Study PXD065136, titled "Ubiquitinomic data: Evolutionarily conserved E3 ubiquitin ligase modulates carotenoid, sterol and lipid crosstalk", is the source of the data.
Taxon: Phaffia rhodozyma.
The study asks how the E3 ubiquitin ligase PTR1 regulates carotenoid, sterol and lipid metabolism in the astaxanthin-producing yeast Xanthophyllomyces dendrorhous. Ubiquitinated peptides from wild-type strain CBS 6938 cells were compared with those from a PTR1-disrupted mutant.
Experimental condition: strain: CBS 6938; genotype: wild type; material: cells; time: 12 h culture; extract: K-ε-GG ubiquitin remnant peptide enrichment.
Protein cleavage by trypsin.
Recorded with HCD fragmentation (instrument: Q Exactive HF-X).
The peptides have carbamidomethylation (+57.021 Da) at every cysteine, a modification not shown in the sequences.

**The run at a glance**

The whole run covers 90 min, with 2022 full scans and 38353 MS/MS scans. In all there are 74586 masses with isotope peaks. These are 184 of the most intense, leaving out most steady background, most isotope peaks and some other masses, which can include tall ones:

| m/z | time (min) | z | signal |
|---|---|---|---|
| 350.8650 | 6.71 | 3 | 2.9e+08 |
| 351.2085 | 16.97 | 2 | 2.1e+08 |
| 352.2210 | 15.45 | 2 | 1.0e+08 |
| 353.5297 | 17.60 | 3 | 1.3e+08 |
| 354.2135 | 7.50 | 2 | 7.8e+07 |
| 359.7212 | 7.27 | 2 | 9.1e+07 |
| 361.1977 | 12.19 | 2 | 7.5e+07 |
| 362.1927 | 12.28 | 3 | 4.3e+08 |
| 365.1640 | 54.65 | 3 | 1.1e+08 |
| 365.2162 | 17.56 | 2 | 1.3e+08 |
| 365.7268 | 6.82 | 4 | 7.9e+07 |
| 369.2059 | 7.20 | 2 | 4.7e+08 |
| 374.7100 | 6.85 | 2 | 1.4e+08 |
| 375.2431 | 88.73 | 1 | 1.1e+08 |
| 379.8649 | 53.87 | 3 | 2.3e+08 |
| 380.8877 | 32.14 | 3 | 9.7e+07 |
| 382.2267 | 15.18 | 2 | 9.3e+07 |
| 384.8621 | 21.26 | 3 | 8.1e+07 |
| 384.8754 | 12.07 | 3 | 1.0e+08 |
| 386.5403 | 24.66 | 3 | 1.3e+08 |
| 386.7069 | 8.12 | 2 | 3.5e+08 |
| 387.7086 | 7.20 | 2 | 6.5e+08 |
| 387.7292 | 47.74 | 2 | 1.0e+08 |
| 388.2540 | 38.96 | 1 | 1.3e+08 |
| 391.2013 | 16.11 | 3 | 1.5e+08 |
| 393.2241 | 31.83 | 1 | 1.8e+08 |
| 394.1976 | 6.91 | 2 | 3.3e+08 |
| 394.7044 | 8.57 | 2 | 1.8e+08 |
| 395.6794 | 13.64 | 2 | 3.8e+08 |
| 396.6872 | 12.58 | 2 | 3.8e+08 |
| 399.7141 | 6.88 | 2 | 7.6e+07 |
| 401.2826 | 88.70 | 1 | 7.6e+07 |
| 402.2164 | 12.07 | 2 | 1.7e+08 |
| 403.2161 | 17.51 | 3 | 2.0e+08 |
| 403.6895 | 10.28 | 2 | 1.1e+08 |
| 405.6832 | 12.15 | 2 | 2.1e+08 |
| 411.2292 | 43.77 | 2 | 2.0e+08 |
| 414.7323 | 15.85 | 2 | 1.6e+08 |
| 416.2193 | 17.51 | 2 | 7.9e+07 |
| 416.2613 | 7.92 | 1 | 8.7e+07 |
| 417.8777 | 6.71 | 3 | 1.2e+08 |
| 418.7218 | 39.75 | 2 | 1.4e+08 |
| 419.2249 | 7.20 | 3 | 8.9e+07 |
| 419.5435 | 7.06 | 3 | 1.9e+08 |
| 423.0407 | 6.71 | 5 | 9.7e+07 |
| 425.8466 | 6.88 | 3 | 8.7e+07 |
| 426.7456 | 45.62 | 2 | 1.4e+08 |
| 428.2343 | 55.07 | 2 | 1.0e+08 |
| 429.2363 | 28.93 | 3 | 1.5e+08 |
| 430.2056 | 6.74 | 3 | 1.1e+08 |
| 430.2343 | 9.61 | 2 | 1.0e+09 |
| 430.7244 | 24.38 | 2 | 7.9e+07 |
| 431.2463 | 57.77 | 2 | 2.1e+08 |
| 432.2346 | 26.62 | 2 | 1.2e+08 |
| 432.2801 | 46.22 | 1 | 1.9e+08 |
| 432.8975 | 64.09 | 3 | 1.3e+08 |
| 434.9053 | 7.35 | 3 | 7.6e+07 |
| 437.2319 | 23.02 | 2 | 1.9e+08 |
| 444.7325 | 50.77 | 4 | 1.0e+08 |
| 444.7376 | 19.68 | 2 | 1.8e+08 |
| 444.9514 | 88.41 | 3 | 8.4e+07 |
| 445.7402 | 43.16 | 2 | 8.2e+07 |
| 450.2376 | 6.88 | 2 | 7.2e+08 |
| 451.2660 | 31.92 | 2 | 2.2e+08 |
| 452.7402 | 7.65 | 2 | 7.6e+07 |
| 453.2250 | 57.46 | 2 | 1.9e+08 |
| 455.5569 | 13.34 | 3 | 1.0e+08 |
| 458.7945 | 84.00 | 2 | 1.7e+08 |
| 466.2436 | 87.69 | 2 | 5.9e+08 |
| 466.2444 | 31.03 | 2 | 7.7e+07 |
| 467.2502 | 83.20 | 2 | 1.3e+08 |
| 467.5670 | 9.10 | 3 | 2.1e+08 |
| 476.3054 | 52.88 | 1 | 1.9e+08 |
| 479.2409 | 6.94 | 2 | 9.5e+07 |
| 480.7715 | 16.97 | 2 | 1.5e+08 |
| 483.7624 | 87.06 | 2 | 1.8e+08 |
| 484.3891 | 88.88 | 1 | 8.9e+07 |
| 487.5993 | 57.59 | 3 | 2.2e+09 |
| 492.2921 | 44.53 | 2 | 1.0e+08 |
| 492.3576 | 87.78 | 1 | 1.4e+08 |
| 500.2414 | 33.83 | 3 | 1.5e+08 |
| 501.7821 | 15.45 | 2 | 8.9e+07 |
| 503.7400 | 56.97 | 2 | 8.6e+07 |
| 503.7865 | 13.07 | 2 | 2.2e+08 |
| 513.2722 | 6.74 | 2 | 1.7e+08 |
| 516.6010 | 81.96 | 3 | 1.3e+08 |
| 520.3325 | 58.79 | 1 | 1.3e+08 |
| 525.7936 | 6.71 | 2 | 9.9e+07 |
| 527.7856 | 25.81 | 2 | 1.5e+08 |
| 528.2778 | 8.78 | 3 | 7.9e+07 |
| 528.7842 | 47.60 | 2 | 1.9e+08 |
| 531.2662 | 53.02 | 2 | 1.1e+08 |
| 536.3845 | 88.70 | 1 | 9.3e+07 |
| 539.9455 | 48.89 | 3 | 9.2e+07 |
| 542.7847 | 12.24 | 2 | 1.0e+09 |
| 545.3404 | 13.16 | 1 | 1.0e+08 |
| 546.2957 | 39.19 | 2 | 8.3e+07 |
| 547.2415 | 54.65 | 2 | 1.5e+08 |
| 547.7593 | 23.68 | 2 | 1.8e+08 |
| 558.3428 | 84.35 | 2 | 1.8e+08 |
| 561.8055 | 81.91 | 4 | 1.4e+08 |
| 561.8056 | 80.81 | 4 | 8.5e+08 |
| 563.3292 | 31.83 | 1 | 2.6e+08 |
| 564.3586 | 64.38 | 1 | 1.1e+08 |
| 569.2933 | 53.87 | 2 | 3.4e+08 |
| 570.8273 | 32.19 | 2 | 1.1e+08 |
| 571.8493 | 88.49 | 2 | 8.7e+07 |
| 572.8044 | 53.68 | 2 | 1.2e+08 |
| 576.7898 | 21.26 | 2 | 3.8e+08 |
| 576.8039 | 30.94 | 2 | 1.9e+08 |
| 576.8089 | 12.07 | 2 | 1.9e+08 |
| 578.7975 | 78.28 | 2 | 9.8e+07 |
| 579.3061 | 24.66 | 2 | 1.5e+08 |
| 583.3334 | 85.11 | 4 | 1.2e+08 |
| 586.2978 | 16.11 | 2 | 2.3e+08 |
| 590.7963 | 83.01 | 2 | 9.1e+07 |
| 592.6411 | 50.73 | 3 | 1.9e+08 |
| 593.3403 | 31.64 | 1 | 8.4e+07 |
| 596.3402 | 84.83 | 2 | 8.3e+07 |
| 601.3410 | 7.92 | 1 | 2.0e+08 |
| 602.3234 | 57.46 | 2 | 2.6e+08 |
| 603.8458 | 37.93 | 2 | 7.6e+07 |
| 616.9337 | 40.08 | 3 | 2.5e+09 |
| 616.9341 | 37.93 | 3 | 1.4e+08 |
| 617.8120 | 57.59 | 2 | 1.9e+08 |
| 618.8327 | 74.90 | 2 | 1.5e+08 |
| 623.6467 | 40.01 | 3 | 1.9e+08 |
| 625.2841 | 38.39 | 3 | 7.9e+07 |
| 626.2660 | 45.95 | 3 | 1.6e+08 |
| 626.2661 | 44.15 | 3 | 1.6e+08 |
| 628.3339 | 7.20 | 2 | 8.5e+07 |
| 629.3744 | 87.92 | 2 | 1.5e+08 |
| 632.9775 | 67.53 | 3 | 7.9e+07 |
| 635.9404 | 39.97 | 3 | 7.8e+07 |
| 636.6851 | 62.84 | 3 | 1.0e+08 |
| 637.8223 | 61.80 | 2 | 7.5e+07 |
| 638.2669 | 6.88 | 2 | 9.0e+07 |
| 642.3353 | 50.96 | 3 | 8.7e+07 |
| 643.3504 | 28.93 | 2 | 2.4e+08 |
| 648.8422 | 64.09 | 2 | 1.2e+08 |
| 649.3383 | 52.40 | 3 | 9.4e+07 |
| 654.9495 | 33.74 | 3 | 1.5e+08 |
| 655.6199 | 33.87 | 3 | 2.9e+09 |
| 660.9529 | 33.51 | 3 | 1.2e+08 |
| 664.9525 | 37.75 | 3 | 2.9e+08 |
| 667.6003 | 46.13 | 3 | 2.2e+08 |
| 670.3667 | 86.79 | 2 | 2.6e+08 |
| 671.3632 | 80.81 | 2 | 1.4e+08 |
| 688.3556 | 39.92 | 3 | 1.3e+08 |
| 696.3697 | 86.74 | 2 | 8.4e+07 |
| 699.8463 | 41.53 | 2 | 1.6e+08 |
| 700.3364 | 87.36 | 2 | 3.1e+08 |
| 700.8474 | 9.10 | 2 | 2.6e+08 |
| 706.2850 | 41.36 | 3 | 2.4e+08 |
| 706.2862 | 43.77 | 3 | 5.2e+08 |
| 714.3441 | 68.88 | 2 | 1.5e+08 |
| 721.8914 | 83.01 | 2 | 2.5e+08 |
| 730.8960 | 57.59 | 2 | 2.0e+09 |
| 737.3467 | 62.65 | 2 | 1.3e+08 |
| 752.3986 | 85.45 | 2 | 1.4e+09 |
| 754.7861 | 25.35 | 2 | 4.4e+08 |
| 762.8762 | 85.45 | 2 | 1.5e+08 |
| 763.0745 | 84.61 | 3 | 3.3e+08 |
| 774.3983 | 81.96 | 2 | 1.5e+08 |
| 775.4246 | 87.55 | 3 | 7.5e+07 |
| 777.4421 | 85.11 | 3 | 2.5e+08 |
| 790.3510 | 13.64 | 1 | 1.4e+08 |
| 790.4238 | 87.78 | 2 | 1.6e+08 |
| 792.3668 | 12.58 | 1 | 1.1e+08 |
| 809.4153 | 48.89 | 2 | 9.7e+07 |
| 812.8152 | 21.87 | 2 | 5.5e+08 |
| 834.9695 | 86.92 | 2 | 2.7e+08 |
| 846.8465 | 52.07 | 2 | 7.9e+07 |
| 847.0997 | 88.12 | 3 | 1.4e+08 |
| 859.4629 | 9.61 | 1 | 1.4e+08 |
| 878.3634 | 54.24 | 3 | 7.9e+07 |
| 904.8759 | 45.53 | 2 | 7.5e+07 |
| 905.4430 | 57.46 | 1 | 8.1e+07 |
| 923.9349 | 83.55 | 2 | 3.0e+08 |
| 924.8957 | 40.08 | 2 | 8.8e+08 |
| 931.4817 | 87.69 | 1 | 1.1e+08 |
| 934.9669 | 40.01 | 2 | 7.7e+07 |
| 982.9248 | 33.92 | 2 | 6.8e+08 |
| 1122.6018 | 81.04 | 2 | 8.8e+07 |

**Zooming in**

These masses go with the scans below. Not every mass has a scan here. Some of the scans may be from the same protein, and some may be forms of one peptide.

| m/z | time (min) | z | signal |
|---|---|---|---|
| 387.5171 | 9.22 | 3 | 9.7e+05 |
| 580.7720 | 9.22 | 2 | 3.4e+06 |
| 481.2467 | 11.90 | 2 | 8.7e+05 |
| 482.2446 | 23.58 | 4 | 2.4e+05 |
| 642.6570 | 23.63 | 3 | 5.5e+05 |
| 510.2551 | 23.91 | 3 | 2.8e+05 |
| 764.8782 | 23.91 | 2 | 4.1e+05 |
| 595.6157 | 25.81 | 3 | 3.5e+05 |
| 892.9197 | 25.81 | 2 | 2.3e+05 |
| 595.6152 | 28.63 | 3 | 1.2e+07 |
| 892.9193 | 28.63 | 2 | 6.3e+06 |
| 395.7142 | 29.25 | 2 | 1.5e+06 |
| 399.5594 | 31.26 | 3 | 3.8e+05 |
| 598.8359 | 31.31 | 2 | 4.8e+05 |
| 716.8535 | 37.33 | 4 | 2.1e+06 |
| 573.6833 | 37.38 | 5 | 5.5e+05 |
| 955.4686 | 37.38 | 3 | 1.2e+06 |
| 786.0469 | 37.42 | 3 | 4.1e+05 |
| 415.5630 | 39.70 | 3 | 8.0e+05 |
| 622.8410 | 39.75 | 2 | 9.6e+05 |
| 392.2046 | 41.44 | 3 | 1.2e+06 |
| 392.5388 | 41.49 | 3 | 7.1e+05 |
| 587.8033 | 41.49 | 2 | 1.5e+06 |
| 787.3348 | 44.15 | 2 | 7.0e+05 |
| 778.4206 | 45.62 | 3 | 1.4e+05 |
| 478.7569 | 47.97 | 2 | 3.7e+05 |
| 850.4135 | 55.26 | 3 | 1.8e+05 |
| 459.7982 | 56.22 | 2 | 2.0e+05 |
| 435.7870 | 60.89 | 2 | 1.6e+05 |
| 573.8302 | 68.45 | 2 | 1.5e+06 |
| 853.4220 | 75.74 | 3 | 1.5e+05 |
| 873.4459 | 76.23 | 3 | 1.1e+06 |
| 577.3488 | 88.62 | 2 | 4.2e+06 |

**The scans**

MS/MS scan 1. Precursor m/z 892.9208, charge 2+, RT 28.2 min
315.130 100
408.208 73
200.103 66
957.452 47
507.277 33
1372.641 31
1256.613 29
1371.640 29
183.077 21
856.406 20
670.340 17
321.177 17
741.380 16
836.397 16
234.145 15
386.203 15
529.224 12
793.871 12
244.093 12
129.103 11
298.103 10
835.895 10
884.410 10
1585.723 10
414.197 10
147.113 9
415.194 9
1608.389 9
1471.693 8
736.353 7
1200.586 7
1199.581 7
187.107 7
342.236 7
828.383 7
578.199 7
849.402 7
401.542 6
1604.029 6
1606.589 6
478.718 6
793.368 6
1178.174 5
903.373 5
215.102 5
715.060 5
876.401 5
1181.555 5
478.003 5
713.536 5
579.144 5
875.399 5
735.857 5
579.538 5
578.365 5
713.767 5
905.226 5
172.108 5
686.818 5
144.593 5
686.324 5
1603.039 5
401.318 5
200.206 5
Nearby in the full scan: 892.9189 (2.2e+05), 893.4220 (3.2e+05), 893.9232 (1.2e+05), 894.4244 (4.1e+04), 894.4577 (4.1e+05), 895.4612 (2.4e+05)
Proposed sequence: AQDVDGK[GG]TDAYVSSSK (99%)
Peak assignments:
- y1-H2O, 129.103
- y1, 147.113
- a2, 172.108
- b2-NH3, 183.077
- int. VS, 187.107
- b2, 200.103
- int. DV, 215.102
- y2, 234.145
- int. QD, 244.093
- b3-NH3, 298.103
- b3, 315.130
- y3, 321.177
- a4, 386.203
- y4, 408.208
- b4, 414.197
- int. DGK[GG], 415.194
- y5, 507.277
- b5, 529.224
- y6, 670.340
- y12++, 686.324
- y13++, 735.857
- y13++ iso1, 736.353
- y7, 741.380
- y14++, 793.368
- b7, 828.383
- y8, 856.406
- precursor-NH3++, 884.410
- y9, 957.452
- y10, 1199.581
- y10 iso1, 1200.586
- y11, 1256.613
- y12, 1371.640
- y12 iso1, 1372.641
- y14, 1585.723

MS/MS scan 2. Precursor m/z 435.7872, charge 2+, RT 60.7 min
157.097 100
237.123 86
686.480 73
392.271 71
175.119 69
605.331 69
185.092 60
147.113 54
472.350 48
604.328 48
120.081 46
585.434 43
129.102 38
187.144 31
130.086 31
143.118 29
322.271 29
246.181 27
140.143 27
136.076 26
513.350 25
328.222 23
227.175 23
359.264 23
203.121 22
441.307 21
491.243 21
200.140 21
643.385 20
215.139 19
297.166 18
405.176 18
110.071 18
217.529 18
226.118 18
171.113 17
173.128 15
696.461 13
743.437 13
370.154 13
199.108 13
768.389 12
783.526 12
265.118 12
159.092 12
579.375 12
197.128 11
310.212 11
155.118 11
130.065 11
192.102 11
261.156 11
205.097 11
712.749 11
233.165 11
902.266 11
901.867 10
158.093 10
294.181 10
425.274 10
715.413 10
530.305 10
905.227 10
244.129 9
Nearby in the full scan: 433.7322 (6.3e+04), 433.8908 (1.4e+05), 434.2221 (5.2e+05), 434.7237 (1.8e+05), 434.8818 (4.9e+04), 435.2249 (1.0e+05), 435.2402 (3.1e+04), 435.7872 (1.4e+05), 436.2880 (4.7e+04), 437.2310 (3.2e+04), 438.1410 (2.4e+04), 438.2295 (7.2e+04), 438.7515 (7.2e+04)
Proposed sequence: SPTILLVK (99%)
Peak assignments:
- y1-H2O, 129.102
- y1-NH3, 130.086
- y1, 147.113
- a2, 157.097
- b2, 185.092
- y2, 246.181
- int. TIL-H2O, 310.212
- int. TIL, 328.222
- y3, 359.264
- y7++, 392.271
- int. PTIL, 425.274
- int. TILL, 441.307
- y4, 472.350
- y5, 585.434
- y6, 686.480
- y7, 783.526

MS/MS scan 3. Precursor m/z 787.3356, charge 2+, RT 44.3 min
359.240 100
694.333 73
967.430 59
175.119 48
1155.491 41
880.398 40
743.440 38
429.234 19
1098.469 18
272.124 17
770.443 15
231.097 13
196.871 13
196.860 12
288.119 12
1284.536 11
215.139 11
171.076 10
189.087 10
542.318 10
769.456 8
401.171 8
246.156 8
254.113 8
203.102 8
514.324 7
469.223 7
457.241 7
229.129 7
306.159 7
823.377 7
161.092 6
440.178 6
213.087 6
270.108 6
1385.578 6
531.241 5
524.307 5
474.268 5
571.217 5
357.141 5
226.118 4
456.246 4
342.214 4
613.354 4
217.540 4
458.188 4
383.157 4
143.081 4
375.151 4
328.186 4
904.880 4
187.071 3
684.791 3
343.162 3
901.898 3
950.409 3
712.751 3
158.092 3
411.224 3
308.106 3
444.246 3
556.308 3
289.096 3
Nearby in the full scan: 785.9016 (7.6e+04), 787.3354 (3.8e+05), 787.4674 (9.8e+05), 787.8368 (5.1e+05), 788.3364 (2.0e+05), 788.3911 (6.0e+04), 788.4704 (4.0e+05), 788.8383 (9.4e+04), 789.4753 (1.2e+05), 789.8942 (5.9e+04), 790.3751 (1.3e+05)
Proposed sequence: TSTEGMSGEPQYMR (99%)
Peak assignments:
- y1-NH3, 158.092
- a2, 161.092
- b2-H2O, 171.076
- y1, 175.119
- int. EG, 187.071
- b2, 189.087
- int. TE-CO, 203.102
- int. TE-H2O, 213.087
- int. PQ, 226.118
- int. TE, 231.097
- int. TEG-H2O, 270.108
- b3-H2O, 272.124
- int. TEG, 288.119
- y2, 306.159
- int. STEG, 375.151
- b4-H2O, 401.171
- b5-H2O, 458.188
- y3, 469.223
- y5, 694.333
- y6, 823.377
- y7, 880.398
- y8-NH3, 950.409
- y8, 967.430
- y9, 1098.469
- y10, 1155.491
- y11, 1284.536
- y12, 1385.578

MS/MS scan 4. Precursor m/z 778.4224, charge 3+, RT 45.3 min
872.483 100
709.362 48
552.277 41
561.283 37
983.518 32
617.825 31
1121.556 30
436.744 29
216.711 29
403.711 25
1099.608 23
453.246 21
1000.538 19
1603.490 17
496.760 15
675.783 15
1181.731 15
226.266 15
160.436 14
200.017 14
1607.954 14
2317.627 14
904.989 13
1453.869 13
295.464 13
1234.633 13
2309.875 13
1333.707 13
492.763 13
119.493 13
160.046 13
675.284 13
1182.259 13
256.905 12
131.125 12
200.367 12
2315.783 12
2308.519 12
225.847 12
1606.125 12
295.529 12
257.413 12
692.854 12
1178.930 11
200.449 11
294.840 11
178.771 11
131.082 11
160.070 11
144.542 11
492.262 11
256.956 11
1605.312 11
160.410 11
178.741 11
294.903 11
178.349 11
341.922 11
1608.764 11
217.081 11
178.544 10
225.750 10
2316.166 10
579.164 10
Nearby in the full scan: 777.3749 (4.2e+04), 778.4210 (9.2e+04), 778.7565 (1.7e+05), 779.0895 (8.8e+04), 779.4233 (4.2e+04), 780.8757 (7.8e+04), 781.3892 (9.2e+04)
Proposed sequence: RPEAPSAPVSELVQPEEK[GG]KK (45%); alternatively RPEAPSAPVSELVQPEEKK[GG]K (25%); alternatively RPEAPSAPVSELVQPEEKKK[GG] (15%)
The fragments leave the site open.
Peak assignments for the first candidate:
- int. SE, 217.081
- b8++, 403.711
- y6++, 436.744
- b9++, 453.246
- y7-NH3++, 492.262
- y7-NH3++ iso1, 492.763
- b10++, 496.760
- b11-H2O++, 552.277
- b11++, 561.283
- b12++, 617.825
- b7, 709.362
- y6, 872.483
- y7-NH3, 983.518
- y7, 1000.538
- y8, 1099.608
- b11, 1121.556
- b12, 1234.633
- b13, 1333.707

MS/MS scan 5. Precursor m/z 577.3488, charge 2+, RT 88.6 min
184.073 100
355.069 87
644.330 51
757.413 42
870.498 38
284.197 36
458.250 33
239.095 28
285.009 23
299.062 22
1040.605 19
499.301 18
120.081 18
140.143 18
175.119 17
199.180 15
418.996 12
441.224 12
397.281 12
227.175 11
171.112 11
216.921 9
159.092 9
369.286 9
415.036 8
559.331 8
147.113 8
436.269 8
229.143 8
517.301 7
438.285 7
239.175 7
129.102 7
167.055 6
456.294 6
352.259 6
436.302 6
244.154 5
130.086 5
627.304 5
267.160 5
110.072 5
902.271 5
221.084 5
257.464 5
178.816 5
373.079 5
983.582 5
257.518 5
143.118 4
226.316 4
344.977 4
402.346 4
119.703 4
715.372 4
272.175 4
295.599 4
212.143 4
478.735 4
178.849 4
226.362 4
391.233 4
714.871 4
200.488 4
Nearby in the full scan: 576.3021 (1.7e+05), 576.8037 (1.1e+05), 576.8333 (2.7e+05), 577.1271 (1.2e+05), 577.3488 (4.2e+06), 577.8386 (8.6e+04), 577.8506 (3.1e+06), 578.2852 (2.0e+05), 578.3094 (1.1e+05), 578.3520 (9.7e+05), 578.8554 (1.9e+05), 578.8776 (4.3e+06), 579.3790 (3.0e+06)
Proposed sequence: IGILLWPWR (99%)
Peak assignments:
- a2, 143.118
- imm(W), 159.092
- b2, 171.112
- y1, 175.119
- b3, 284.197
- a4, 369.286
- b4, 397.281
- y3-NH3, 441.224
- y3, 458.250
- y4-NH3, 627.304
- y4, 644.330
- y5, 757.413
- y6, 870.498
- y7, 983.582
- y8, 1040.605

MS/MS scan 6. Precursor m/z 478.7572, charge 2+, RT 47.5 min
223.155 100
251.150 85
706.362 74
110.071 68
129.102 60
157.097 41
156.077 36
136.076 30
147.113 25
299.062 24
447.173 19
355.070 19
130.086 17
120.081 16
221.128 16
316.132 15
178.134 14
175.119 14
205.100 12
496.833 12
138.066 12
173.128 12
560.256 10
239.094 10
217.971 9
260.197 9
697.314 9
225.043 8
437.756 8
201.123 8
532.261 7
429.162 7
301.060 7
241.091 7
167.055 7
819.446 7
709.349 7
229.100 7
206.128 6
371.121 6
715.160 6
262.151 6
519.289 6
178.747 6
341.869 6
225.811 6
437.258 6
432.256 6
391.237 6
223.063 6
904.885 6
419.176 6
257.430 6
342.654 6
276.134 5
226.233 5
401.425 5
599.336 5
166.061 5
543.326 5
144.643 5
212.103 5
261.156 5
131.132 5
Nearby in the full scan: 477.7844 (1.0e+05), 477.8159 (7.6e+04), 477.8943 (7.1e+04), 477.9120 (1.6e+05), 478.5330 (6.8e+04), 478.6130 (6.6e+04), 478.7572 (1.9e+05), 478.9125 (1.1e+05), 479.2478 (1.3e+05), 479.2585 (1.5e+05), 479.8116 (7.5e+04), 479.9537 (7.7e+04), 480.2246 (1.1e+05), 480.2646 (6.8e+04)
Proposed sequence: HLPMSMLK (99%)
Peak assignments:
- imm(H), 110.071
- y1-H2O, 129.102
- y1-NH3, 130.086
- y1, 147.113
- a2, 223.155
- int. PM, 229.100
- b2, 251.150
- y2, 260.197
- int. PMS, 316.132
- y3, 391.237
- int. PMSM, 447.173
- int. PMSML, 560.256
- b6, 697.314
- y6, 706.362
- y7, 819.446

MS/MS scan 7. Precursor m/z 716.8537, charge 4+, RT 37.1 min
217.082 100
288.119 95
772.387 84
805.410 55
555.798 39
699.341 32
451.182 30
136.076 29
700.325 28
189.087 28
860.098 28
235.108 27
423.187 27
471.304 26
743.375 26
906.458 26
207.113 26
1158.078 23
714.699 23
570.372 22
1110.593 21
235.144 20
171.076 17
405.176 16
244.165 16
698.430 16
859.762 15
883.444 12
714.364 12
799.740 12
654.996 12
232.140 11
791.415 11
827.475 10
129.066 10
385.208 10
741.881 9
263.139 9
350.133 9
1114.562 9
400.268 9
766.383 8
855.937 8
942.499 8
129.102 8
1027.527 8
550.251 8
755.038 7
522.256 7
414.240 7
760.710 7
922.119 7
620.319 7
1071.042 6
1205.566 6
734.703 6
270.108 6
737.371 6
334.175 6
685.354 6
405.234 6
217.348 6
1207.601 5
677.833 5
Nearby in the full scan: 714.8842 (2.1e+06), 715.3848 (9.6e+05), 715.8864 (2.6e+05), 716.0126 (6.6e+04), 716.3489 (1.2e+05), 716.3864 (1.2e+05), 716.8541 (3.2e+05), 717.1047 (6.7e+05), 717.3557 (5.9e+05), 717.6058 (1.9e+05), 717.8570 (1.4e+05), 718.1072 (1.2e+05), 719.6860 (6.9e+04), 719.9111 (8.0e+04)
Proposed sequence: TDAYVSSSK[GG]TEVKDEPADEQVARPK (99%)
Peak assignments:
- y1-H2O, 129.102
- imm(Y), 136.076
- a2, 189.087
- int. AY-CO, 207.113
- b2, 217.082
- int. AY, 235.108
- int. YV-CO, 235.144
- y2, 244.165
- int. YV, 263.139
- b3-H2O, 270.108
- b3, 288.119
- int. AYV, 334.175
- int. DAY, 350.133
- y3, 400.268
- y7-H2O++, 405.234
- y7++, 414.240
- a4, 423.187
- b4, 451.182
- y4, 471.304
- a5, 522.256
- b5, 550.251
- y10++, 555.798
- y5, 570.372
- y11++, 620.319
- y12++, 677.833
- y17+++, 685.354
- y6, 698.430
- y18+++, 714.364
- y18+++ iso1, 714.699
- y13++, 741.881
- y19+++, 743.375
- y20+++, 772.387
- y14++, 791.415
- y21+++, 805.410
- y7, 827.475
- y15++, 855.937
- y22+++, 859.762
- y22+++ iso1, 860.098
- y23+++, 883.444
- y16++, 906.458
- y8, 942.499
- y17++, 1027.527
- y18++, 1071.042
- y10, 1110.593
- y19++, 1114.562
- y20++, 1158.078
- y21++, 1207.601

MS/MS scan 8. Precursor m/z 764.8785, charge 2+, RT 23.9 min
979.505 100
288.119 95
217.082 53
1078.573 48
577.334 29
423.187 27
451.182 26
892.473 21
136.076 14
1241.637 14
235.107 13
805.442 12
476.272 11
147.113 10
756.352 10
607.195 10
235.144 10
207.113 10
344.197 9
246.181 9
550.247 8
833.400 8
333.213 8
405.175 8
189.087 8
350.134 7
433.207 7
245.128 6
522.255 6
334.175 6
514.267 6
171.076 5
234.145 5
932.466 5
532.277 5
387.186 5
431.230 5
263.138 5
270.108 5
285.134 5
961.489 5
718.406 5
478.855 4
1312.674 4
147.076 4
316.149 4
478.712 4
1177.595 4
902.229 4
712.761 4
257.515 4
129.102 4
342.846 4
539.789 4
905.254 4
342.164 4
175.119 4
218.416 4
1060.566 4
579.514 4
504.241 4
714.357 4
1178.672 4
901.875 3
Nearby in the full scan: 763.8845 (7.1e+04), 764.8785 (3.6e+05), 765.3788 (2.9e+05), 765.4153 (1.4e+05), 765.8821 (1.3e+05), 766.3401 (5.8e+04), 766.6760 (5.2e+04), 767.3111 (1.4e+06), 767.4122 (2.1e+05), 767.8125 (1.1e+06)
Relative to scan 7, this peptide measures about 1335.64 Da lighter. The peaks in common include scan 7's b2, b3, b4 and b5. Moved by the same mass, divided by the ion's charge: that scan's y21++ to 539.789 (y9++ here).
Proposed sequence: TDAYVSSSK[GG]TEVK (99%)
Peak assignments:
- y1-H2O, 129.102
- imm(Y), 136.076
- y1, 147.113
- a2, 189.087
- int. AY-CO, 207.113
- b2, 217.082
- int. AY, 235.107
- int. YV-CO, 235.144
- y2, 246.181
- int. YV, 263.138
- b3-H2O, 270.108
- b3, 288.119
- int. AYV, 334.175
- int. DAY, 350.134
- a4, 423.187
- b4, 451.182
- y4, 476.272
- int. SSSK[GG], 504.241
- a5, 522.255
- y9++, 539.789
- b5, 550.247
- y12++, 714.357
- y5, 718.406
- y6, 805.442
- y7, 892.473
- y8-H2O, 961.489
- y8, 979.505
- y9-H2O, 1060.566
- y9, 1078.573
- y10, 1241.637
- y11, 1312.674

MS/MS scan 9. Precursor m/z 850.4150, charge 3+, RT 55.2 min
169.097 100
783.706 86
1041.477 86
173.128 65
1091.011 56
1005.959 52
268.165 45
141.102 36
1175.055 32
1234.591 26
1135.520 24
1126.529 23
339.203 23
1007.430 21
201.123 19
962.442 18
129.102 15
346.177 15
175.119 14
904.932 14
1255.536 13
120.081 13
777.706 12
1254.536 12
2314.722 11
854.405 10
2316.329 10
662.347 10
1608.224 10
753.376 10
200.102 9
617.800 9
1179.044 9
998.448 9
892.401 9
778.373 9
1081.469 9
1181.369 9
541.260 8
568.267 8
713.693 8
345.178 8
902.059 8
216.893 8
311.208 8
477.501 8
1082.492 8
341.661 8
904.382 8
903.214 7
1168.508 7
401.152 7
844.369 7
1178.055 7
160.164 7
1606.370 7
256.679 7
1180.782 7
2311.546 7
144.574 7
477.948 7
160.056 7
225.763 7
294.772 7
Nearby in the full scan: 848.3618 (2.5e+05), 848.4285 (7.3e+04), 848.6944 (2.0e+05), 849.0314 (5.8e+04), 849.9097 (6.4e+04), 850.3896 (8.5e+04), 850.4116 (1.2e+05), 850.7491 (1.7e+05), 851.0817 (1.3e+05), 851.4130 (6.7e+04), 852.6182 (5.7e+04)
Proposed sequence: TVPAVASDTSDATVVKDDDETAVSR (99%)
Peak assignments:
- int. PA-CO, 141.102
- int. PA, 169.097
- a2, 173.128
- y1, 175.119
- b2, 201.123
- int. VPA, 268.165
- int. PAVA, 339.203
- int. PAVASD, 541.260
- y10++, 568.267
- y11++, 617.800
- y6, 662.347
- y14++, 753.376
- y23+++, 783.706
- y16++, 854.405
- y8, 892.401
- y17++, 904.932
- y18++, 962.442
- y19++, 1005.959
- y9, 1007.430
- y20++, 1041.477
- y21-NH3++, 1082.492
- y21++, 1091.011
- y22++, 1126.529
- y10, 1135.520
- y23++, 1175.055
- b24-H2O++, 1179.044
- y11, 1234.591

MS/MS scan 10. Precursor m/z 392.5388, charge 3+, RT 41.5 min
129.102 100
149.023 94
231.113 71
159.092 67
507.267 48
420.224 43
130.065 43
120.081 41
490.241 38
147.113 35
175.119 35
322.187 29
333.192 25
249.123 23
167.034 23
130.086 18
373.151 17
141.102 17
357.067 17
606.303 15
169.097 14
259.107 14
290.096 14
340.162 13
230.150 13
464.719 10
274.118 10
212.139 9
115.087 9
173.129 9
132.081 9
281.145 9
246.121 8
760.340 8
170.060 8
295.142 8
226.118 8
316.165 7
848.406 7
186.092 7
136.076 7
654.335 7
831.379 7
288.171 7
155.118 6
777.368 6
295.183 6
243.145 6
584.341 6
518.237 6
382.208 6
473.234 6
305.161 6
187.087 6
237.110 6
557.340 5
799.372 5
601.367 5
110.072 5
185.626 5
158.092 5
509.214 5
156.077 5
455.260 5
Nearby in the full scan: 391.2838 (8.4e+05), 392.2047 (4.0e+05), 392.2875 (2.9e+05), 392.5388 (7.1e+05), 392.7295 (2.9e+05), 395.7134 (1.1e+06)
Proposed sequence: TKPAGNWSWK as its M+1 isotope (99%)
Peak assignments:
- y1-H2O, 129.102
- y1-NH3, 130.086
- y1, 147.113
- imm(W), 159.092
- b2-H2O, 212.139
- int. PAG, 226.118
- b2, 230.150
- y4-NH3++, 295.142
- y2-NH3, 316.165
- y2, 333.192
- int. PAGN, 340.162
- y3, 420.224
- b5, 455.260
- y8-NH3++, 464.719
- y8++, 473.234
- y4, 606.303
- y6-NH3, 760.340
- y6, 777.368
- y7-NH3, 831.379
- y7, 848.406

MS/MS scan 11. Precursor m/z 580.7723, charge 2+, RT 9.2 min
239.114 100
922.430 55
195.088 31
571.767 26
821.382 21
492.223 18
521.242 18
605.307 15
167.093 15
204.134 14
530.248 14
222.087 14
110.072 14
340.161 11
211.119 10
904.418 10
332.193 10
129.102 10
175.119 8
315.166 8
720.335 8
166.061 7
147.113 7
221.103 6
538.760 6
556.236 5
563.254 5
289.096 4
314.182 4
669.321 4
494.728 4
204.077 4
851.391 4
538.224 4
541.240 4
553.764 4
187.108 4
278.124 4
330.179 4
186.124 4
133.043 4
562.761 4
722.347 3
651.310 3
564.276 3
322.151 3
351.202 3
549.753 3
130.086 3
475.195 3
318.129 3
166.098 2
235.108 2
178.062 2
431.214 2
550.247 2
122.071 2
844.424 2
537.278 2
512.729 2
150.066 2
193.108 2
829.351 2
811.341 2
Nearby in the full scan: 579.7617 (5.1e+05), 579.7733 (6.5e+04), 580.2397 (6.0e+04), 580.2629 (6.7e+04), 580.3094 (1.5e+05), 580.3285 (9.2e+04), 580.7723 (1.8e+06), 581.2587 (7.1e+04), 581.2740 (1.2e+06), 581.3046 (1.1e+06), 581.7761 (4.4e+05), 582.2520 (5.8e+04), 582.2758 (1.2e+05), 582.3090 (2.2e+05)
Proposed sequence: THTTDICQGK (99%)
Peak assignments:
- imm(H), 110.072
- y1-H2O, 129.102
- y1-NH3, 130.086
- imm(C(cam)), 133.043
- y1, 147.113
- y2-H2O, 186.124
- y2-NH3, 187.108
- y2, 204.134
- a2, 211.119
- b2-H2O, 221.103
- b2, 239.114
- int. CQ, 289.096
- y3-H2O, 314.182
- y3-NH3, 315.166
- int. TTD, 318.129
- b3-H2O, 322.151
- y3, 332.193
- b3, 340.161
- int. TTDI, 431.214
- y4-NH3, 475.195
- y4, 492.223
- y9-H2O++, 521.242
- y9++, 530.248
- b5-H2O, 538.224
- b5, 556.236
- precursor-H2O++, 571.767
- y5, 605.307
- b6-H2O, 651.310
- b6, 669.321
- y6, 720.335
- b7-H2O, 811.341
- y7, 821.382
- b7, 829.351
- y8-H2O, 904.418
- y8, 922.430

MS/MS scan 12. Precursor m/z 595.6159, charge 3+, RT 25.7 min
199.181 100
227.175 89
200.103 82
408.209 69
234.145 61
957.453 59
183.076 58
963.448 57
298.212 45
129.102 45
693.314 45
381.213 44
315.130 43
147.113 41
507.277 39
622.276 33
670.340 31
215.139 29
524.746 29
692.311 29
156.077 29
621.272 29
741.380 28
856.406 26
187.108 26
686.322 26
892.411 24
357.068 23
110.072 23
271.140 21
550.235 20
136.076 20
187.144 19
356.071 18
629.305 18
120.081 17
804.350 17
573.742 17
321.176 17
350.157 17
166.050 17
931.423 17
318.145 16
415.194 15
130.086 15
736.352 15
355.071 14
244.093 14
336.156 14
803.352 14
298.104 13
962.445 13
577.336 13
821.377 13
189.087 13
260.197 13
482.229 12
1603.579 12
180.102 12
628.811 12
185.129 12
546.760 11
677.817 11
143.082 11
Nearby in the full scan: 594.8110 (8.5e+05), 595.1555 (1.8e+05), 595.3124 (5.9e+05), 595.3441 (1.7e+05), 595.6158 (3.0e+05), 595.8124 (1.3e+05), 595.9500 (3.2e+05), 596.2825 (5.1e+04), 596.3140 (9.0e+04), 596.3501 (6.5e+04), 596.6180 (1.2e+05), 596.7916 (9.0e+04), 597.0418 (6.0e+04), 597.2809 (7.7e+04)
Same neutral mass as scan 1, at another charge, but 2 min earlier. The peaks in common include scan 1's y3, y4, y5, y6, y7, y8, y9 and y12++.
Proposed sequence: AQDVDGK[GG]TDAYVSSSK (99%)
Peak assignments:
- y1-H2O, 129.102
- y1-NH3, 130.086
- imm(Y), 136.076
- y1, 147.113
- b2-NH3, 183.076
- b2, 200.103
- y2, 234.145
- b3-NH3, 298.104
- b3, 315.130
- y3, 321.176
- y4, 408.209
- int. DGK[GG], 415.194
- y5, 507.277
- y11++, 628.811
- y6, 670.340
- y12++, 686.322
- y7, 741.380
- y8, 856.406
- y9, 957.453

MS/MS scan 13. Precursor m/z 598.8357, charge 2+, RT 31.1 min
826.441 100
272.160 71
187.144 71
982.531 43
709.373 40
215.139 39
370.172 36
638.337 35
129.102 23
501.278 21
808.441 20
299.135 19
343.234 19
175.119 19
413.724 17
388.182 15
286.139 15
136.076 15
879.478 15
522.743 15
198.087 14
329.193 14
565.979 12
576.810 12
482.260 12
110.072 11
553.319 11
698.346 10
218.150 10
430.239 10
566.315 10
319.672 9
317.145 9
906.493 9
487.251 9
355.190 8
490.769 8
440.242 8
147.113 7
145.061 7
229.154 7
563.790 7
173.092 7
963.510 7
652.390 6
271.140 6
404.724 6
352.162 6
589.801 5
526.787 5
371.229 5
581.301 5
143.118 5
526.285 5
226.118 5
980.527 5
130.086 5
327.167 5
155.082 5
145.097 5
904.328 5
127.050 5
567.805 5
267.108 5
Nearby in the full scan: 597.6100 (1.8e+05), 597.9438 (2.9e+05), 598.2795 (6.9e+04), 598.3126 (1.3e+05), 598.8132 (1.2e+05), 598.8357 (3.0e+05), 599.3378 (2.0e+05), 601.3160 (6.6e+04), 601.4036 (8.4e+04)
Proposed sequence: TLGVPERPEAK (98%)
Peak assignments:
- y1-H2O, 129.102
- y1-NH3, 130.086
- y1, 147.113
- a2, 187.144
- b2, 215.139
- y2, 218.150
- b3, 272.160
- a4, 343.234
- b4, 371.229
- y7++, 413.724
- y7, 826.441
- y9, 982.531

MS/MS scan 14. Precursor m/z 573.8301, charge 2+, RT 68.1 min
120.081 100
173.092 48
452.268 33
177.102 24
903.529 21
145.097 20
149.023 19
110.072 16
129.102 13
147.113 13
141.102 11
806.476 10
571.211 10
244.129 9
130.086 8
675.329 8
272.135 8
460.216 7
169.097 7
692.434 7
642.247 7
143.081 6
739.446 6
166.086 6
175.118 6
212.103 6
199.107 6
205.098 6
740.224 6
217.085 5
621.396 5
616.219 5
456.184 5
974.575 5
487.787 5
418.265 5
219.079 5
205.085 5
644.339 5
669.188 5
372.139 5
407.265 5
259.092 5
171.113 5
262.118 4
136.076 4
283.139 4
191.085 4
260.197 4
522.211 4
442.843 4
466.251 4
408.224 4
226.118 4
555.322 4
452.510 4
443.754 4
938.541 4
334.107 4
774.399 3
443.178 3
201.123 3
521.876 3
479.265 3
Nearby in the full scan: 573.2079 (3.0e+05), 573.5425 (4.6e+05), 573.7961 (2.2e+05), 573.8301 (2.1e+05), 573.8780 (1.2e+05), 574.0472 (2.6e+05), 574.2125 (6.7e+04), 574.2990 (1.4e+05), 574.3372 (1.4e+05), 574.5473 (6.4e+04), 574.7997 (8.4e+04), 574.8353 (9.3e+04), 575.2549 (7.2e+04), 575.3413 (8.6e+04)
Proposed sequence: TAAPNATLFIK (99%)
Peak assignments:
- imm(F), 120.081
- y1-H2O, 129.102
- y1-NH3, 130.086
- int. AP-CO, 141.102
- int. AA, 143.081
- a2, 145.097
- y1, 147.113
- int. AP, 169.097
- b2, 173.092
- int. PN, 212.103
- b3-H2O, 226.118
- b3, 244.129
- y2, 260.197
- int. APN, 283.139
- y3, 407.265
- y8-NH3++, 443.754
- y8++, 452.268
- y9++, 487.787
- y5, 621.396
- int. PNATLF, 644.339
- y6, 692.434
- y7, 806.476
- y8, 903.529
- y9, 974.575

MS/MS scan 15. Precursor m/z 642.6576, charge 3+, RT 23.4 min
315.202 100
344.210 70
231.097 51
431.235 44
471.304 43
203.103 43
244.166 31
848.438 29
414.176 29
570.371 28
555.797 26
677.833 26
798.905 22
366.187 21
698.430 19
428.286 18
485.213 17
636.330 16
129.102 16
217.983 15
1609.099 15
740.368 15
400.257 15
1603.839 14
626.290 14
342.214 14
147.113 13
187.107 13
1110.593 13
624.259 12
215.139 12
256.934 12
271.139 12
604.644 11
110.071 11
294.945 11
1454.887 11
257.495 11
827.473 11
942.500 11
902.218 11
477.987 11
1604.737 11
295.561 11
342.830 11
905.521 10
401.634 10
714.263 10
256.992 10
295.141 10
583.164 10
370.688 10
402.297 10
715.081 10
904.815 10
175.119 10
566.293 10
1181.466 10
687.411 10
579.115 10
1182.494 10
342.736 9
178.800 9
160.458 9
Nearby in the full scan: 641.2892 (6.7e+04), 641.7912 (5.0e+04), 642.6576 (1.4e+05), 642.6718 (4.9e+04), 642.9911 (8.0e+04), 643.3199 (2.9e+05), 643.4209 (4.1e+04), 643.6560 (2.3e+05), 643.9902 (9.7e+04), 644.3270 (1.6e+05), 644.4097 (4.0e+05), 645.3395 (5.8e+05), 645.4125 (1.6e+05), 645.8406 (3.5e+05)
Compared with scan 7, this peptide measures about 938.43 Da lighter. Recurring here: scan 7's y4, y5, y6, y7, y8, y10, y10++ and y12++.
Proposed sequence: TEVK[GG]DEPADEQVARPK (99%)
Peak assignments:
- y1-H2O, 129.102
- y1, 147.113
- a2, 203.103
- b2, 231.097
- y2, 244.166
- y4, 471.304
- y10++, 555.797
- y5, 570.371
- y12++, 677.833
- y6, 698.430
- y13++, 798.905
- y7, 827.473
- y14++, 848.438
- y8, 942.500
- y10, 1110.593

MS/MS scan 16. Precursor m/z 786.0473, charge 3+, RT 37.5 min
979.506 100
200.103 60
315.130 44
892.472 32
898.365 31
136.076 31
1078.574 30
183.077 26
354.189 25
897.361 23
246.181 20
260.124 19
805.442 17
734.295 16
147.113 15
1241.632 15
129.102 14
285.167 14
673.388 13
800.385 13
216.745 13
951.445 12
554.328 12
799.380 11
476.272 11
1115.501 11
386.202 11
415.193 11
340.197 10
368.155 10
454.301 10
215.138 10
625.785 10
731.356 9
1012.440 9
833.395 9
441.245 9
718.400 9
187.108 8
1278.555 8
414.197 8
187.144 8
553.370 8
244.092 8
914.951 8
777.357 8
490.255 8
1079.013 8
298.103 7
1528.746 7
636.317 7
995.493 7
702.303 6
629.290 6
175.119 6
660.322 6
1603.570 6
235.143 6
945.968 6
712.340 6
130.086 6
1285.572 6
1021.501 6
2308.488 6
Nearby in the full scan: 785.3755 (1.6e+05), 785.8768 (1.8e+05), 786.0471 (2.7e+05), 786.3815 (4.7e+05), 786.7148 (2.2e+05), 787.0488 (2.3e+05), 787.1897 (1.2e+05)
Relative to scan 1, this peptide measures about 571.29 Da heavier. Shared peaks include scan 1's b2, b3, b4 and y1. Shifted by that mass: scan 1's y2 to 805.442 (y6 here), y3 to 892.472 (y7 here), y4 to 979.506 (y8 here), y5 to 1078.574 (y9 here), y6 to 1241.632 (y10 here).
Proposed sequence: AQDVDGK[GG]TDAYVSSSK[GG]TEVK (65%)
Peak assignments:
- y1-H2O, 129.102
- y1-NH3, 130.086
- imm(Y), 136.076
- y1, 147.113
- b2-NH3, 183.077
- int. VS, 187.108
- b2, 200.103
- int. QD, 244.092
- y2, 246.181
- b3-NH3, 298.103
- b3, 315.130
- a4, 386.202
- b4, 414.197
- int. DGK[GG], 415.193
- y4, 476.272
- y8++, 490.255
- y5, 718.400
- y6, 805.442
- y7, 892.472
- y8, 979.506
- y17++, 1021.501
- y9, 1078.574
- y18++, 1079.013
- b10, 1115.501
- y10, 1241.632
- b11, 1278.555
- y13, 1528.746

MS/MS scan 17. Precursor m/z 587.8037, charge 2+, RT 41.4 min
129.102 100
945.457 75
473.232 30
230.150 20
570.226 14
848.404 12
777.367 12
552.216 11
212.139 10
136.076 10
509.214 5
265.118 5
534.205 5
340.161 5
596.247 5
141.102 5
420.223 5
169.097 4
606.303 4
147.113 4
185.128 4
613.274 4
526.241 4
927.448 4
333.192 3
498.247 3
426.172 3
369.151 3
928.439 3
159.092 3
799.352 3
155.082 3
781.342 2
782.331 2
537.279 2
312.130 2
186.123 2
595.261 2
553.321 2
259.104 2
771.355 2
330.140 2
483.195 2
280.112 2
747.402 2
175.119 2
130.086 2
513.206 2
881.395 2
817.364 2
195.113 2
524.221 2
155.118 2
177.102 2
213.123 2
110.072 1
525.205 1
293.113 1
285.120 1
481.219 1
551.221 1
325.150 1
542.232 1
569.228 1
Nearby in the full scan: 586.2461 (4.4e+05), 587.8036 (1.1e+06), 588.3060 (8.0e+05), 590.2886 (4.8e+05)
Proposed sequence: TKPAGNWSWK (99%)
Peak assignments:
- y1-H2O, 129.102
- y1-NH3, 130.086
- int. PA-CO, 141.102
- y1, 147.113
- imm(W), 159.092
- int. PA, 169.097
- b2-H2O, 212.139
- b2-NH3, 213.123
- b2, 230.150
- y2, 333.192
- int. PAGN, 340.161
- y3, 420.223
- y8++, 473.232
- int. PAGNW, 526.241
- y9++, 537.279
- y4, 606.303
- int. PAGNWS, 613.274
- y6, 777.367
- y7, 848.404
- y8-H2O, 927.448
- y8, 945.457

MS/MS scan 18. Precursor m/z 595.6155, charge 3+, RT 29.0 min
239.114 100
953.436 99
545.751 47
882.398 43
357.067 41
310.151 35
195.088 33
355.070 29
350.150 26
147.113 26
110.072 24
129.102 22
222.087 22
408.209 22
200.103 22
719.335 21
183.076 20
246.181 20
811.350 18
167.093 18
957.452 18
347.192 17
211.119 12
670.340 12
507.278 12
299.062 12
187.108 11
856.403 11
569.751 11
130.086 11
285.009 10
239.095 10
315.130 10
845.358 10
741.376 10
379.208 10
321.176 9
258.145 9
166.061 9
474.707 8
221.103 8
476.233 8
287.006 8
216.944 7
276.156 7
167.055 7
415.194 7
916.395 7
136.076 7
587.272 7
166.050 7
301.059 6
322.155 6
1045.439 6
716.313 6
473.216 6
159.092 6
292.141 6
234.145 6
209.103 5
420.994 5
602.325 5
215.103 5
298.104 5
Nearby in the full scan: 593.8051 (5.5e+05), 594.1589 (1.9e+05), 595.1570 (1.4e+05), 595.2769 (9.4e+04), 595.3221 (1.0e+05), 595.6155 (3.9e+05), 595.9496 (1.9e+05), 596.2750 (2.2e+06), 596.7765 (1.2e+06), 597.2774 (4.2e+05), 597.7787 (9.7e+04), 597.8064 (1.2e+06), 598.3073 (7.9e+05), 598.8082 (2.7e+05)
Same precursor as scan 12, but 3 min later. Recurring here: scan 12's y2, y3, y4, y5, y6, y7, y8 and y9.
Proposed sequence: AQDVDGK[GG]TDAYVSSSK (99%)
Peak assignments:
- y1-H2O, 129.102
- y1-NH3, 130.086
- imm(Y), 136.076
- y1, 147.113
- b2-NH3, 183.076
- b2, 200.103
- y2, 234.145
- b3-NH3, 298.104
- b3, 315.130
- y3, 321.176
- y4, 408.209
- int. DGK[GG], 415.194
- y5, 507.278
- y6, 670.340
- y7, 741.376
- b7-NH3, 811.350
- y8, 856.403
- y9, 957.452

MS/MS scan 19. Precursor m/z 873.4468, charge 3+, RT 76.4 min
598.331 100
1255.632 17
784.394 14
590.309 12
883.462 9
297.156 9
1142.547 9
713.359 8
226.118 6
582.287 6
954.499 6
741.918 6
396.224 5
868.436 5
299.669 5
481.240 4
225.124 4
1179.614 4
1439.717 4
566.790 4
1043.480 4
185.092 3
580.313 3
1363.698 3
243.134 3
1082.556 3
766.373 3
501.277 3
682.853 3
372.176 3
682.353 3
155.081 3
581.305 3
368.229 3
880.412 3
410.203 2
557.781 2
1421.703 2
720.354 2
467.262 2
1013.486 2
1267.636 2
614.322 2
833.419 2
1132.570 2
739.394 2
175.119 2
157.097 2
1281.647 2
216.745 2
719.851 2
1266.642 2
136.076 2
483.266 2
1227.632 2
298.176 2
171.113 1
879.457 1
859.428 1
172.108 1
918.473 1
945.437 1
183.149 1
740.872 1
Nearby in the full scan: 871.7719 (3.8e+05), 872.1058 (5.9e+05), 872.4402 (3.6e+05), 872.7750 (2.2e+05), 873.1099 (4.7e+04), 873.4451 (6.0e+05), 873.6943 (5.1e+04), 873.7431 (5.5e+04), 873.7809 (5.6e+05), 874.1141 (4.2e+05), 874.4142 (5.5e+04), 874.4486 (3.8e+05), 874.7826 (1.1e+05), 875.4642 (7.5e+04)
Proposed sequence: [Acetyl]-SLEEK[GG]HYVLPSPGAAVADPPAASR (99%)
Peak assignments:
- imm(Y), 136.076
- int. PG, 155.081
- int. PS-CO, 157.097
- int. AV, 171.113
- y1, 175.119
- int. PS, 185.092
- b2-H2O, 225.124
- int. PGA, 226.118
- b2, 243.134
- int. PGAA, 297.156
- int. LPS, 298.176
- y6++, 299.669
- b3, 372.176
- int. PGAAV, 396.224
- int. PSPGA, 410.203
- int. PGAAVA, 467.262
- int. PSPGAA, 481.240
- y5-H2O, 483.266
- y5, 501.277
- y6-NH3, 581.305
- y13++, 590.309
- y6, 598.331
- y15++, 682.353
- y15++ iso1, 682.853
- y7, 713.359
- y8, 784.394
- b15-H2O++, 859.428
- b15++, 868.436
- b6, 880.412
- y9, 883.462
- y10, 954.499
- b7, 1043.480
- y12, 1082.556
- b8, 1142.547
- y13, 1179.614
- a9, 1227.632
- b9, 1255.632
- y14, 1266.642
- y14 iso1, 1267.636
- y15, 1363.698
- b11-H2O, 1421.703
- b11, 1439.717

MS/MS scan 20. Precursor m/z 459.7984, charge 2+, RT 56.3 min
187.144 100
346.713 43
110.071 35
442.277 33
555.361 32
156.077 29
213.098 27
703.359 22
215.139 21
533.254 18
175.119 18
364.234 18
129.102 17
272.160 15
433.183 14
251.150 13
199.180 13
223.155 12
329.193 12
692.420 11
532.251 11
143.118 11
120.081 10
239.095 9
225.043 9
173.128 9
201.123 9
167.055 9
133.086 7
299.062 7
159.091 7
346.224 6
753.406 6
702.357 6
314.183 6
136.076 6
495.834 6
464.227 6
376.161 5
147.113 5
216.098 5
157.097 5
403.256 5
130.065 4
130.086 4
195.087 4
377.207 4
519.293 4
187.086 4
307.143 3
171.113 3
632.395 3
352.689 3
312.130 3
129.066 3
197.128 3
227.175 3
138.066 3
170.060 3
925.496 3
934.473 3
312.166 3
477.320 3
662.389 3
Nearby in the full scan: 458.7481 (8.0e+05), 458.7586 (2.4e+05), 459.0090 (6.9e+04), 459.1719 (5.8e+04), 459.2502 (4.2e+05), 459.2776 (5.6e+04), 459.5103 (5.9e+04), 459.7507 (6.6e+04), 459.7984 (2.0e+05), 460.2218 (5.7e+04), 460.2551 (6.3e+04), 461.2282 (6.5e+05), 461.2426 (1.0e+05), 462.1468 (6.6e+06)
Proposed sequence: LLHILPGR (99%)
Peak assignments:
- imm(H), 110.071
- y1, 175.119
- a2, 199.180
- b2, 227.175
- y3-NH3, 312.166
- y3, 329.193
- b3-H2O, 346.224
- y6++, 346.713
- b3, 364.234
- y7++, 403.256
- y4, 442.277
- b4, 477.320
- y5, 555.361
- y6, 692.420

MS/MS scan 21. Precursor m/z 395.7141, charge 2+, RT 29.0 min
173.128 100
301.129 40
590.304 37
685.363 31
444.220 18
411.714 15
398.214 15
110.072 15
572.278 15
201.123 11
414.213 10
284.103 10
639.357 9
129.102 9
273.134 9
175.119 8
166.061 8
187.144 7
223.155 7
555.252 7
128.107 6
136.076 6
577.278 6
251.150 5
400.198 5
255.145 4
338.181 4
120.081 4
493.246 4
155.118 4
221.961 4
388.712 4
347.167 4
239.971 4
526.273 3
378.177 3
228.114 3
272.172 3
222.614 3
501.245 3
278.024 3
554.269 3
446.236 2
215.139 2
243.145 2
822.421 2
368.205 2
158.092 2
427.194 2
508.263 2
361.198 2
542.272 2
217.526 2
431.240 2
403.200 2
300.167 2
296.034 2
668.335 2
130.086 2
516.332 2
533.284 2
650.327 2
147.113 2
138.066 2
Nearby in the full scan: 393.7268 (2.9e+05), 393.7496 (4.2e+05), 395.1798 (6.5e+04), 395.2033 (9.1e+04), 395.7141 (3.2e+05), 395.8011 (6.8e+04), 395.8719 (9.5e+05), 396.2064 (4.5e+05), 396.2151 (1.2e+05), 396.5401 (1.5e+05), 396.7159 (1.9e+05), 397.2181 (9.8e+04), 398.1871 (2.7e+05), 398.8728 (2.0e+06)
Proposed sequence: TVGFNPR (90%)
Peak assignments:
- imm(F), 120.081
- y1-NH3, 158.092
- a2, 173.128
- y1, 175.119
- b2, 201.123
- y2-NH3, 255.145
- y2, 272.172
- y3-H2O, 368.205
- b5-H2O, 501.245
- y4, 533.284
- y5, 590.304

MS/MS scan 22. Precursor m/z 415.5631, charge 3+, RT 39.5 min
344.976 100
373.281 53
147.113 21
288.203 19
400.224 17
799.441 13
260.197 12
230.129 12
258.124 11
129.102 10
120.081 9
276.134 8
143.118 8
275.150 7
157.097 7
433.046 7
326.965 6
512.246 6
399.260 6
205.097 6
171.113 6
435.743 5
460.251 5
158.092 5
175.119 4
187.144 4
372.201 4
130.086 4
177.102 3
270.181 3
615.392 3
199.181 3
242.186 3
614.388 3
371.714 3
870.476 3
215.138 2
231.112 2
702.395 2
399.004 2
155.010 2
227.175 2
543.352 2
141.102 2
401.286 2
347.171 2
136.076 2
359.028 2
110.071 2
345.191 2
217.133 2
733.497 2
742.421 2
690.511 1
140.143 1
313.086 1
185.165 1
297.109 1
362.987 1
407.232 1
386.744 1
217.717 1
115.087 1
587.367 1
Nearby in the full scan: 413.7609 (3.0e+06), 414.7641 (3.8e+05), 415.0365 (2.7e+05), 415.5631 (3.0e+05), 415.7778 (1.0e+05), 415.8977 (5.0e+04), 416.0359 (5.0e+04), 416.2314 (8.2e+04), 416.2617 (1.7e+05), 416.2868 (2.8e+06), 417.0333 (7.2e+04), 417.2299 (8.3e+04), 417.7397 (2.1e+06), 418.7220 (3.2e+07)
Proposed sequence: VAGFAPK[GG]GDLR (99%)
Peak assignments:
- imm(F), 120.081
- a2, 143.118
- y1-NH3, 158.092
- b2, 171.113
- y1, 175.119
- int. AGF, 276.134
- y2, 288.203
- int. AGFA, 347.171
- y6++, 400.224
- y7++, 435.743
- y4, 460.251
- int. PK[GG]GD, 512.246
- y5, 702.395
- y6, 799.441
- y7, 870.476

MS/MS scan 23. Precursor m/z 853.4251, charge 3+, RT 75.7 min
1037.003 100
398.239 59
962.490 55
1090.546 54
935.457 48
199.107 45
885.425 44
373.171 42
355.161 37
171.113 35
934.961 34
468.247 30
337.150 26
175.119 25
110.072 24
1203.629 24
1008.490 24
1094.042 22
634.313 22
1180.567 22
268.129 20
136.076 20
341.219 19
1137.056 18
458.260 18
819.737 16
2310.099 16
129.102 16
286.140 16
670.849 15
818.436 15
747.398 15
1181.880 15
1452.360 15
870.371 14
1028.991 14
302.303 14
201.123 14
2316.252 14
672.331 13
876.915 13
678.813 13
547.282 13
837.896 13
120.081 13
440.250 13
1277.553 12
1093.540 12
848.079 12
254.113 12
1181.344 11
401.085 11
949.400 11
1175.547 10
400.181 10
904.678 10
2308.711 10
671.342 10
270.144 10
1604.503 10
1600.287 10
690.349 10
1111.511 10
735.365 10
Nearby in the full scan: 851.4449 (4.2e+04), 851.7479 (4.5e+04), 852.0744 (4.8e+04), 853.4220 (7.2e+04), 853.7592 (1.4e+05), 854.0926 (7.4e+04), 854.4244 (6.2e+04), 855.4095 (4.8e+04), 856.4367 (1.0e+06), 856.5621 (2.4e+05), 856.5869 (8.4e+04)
Proposed sequence: TPSSIGFVGNEEHIQGSALSGEVSR (99%)
Peak assignments:
- imm(H), 110.072
- imm(F), 120.081
- a2, 171.113
- y1, 175.119
- b2, 199.107
- int. SI, 201.123
- b3-H2O, 268.129
- b3, 286.140
- b4-H2O, 355.161
- b4, 373.171
- int. VGNE, 400.181
- b5-H2O, 468.247
- y5, 547.282
- y6, 634.313
- y13++, 670.849
- b7-H2O, 672.331
- b7, 690.349
- y14++, 735.365
- y7, 747.398
- y8, 818.436
- y24+++, 819.737
- y17-NH3++, 876.915
- y17++, 885.425
- y18++, 934.961
- y18++ iso1, 935.457
- y10, 962.490
- y19++, 1008.490
- y20++, 1037.003
- y11, 1090.546
- y21++, 1093.540
- y21++ iso1, 1094.042
- y22++, 1137.056
- y23++, 1180.567
- y12, 1203.629

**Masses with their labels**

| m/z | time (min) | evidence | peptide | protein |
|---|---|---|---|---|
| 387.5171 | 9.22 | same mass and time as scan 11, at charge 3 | THTTDICQGK | RNA-binding protein (RRM superfamily) (A0A0F7SPT4) |
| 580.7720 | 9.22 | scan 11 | THTTDICQGK | RNA-binding protein (RRM superfamily) (A0A0F7SPT4) |
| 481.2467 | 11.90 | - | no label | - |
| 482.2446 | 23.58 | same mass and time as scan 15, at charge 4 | TEVK[GG]DEPADEQVARPK | Predicted membrane protein (A0A0F7SQG2) |
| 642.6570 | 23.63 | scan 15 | TEVK[GG]DEPADEQVARPK | Predicted membrane protein (A0A0F7SQG2) |
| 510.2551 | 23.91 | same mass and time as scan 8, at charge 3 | TDAYVSSSK[GG]TEVK | Predicted membrane protein (A0A0F7SQG2) |
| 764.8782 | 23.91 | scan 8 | TDAYVSSSK[GG]TEVK | Predicted membrane protein (A0A0F7SQG2) |
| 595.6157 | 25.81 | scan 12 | AQDVDGK[GG]TDAYVSSSK | Predicted membrane protein (A0A0F7SQG2) |
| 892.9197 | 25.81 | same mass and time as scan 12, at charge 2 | AQDVDGK[GG]TDAYVSSSK | Predicted membrane protein (A0A0F7SQG2) |
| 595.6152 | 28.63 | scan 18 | AQDVDGK[GG]TDAYVSSSK | Predicted membrane protein (A0A0F7SQG2) |
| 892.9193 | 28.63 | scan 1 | AQDVDGK[GG]TDAYVSSSK | Predicted membrane protein (A0A0F7SQG2) |
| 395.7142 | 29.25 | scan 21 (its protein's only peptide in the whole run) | TVGFNPR | WD40/YVTN repeat-like-containing domain (A0A0F7STV4) (rests on one peptide) |
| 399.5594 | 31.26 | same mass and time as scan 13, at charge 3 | TLGVPERPEAK | RNA-binding protein (RRM superfamily) (A0A0F7SPT4) |
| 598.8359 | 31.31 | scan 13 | TLGVPERPEAK | RNA-binding protein (RRM superfamily) (A0A0F7SPT4) |
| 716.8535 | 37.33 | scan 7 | TDAYVSSSK[GG]TEVKDEPADEQVARPK | Predicted membrane protein (A0A0F7SQG2) |
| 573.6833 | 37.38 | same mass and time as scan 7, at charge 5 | TDAYVSSSK[GG]TEVKDEPADEQVARPK | Predicted membrane protein (A0A0F7SQG2) |
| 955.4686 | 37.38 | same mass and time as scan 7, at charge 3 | TDAYVSSSK[GG]TEVKDEPADEQVARPK | Predicted membrane protein (A0A0F7SQG2) |
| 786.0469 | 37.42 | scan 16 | AQDVDGK[GG]TDAYVSSSK[GG]TEVK (uncertain) | Predicted membrane protein (A0A0F7SQG2), if the peptide is right |
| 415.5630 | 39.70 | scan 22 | VAGFAPK[GG]GDLR | Predicted membrane protein (A0A0F7SQG2) |
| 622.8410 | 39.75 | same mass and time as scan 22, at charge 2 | VAGFAPK[GG]GDLR | Predicted membrane protein (A0A0F7SQG2) |
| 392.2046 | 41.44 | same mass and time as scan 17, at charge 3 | TKPAGNWSWK | Src homology-3 domain (A0A0F7SKJ0) |
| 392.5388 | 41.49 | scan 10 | TKPAGNWSWK as its M+1 isotope | Src homology-3 domain (A0A0F7SKJ0) |
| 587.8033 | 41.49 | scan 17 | TKPAGNWSWK | Src homology-3 domain (A0A0F7SKJ0) |
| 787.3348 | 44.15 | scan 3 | TSTEGMSGEPQYMR | Predicted membrane protein (A0A0F7SLD1) |
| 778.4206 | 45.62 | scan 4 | RPEAPSAPVSELVQPEEK[GG]KK (site uncertain) | Src homology-3 domain (A0A0F7SKJ0) |
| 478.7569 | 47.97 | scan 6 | HLPMSMLK | Predicted membrane protein (A0A0F7SLD1) |
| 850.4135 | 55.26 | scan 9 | TVPAVASDTSDATVVKDDDETAVSR | RNA-binding protein (RRM superfamily) (A0A0F7SPT4) |
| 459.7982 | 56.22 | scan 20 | LLHILPGR | RNA-binding protein (RRM superfamily) (A0A0F7SPT4) |
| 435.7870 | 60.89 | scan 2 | SPTILLVK | RNA-binding protein (RRM superfamily) (A0A0F7SPT4) |
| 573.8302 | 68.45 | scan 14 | TAAPNATLFIK | RNA-binding protein (RRM superfamily) (A0A0F7SPT4) |
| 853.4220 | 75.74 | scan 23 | TPSSIGFVGNEEHIQGSALSGEVSR | Src homology-3 domain (A0A0F7SKJ0) |
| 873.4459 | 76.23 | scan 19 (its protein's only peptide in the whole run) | [Acetyl]-SLEEK[GG]HYVLPSPGAAVADPPAASR | Carboxypeptidase s (A0A0F7SYC9) (rests on one peptide) |
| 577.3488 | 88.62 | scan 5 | IGILLWPWR | Predicted membrane protein (A0A0F7SLD1) |

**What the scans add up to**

- Scans 1, 7, 8, 12, 15, 18 and 22: 5 peptides of Predicted membrane protein (A0A0F7SQG2, Phaffia rhodozyma). These scans cover residues 37-68 and 415-425 of its 429 residues. Scan 16 may belong here too.
- Scans 2, 9, 11, 13, 14 and 20: 6 peptides of RNA-binding protein (RRM superfamily) (A0A0F7SPT4, Phaffia rhodozyma). These scans cover residues 126-136, 214-223, 723-730, 834-841 and 919-954 of its 1170 residues.
- Scans 3, 5 and 6: 3 peptides of Predicted membrane protein (A0A0F7SLD1, Phaffia rhodozyma). These scans cover residues 36-49, 173-180 and 194-202 of its 401 residues.
- Scans 4, 10, 17 and 23: 3 peptides of Src homology-3 domain (A0A0F7SKJ0, Phaffia rhodozyma). These scans cover residues 258-267, 359-378 and 706-730 of its 1468 residues.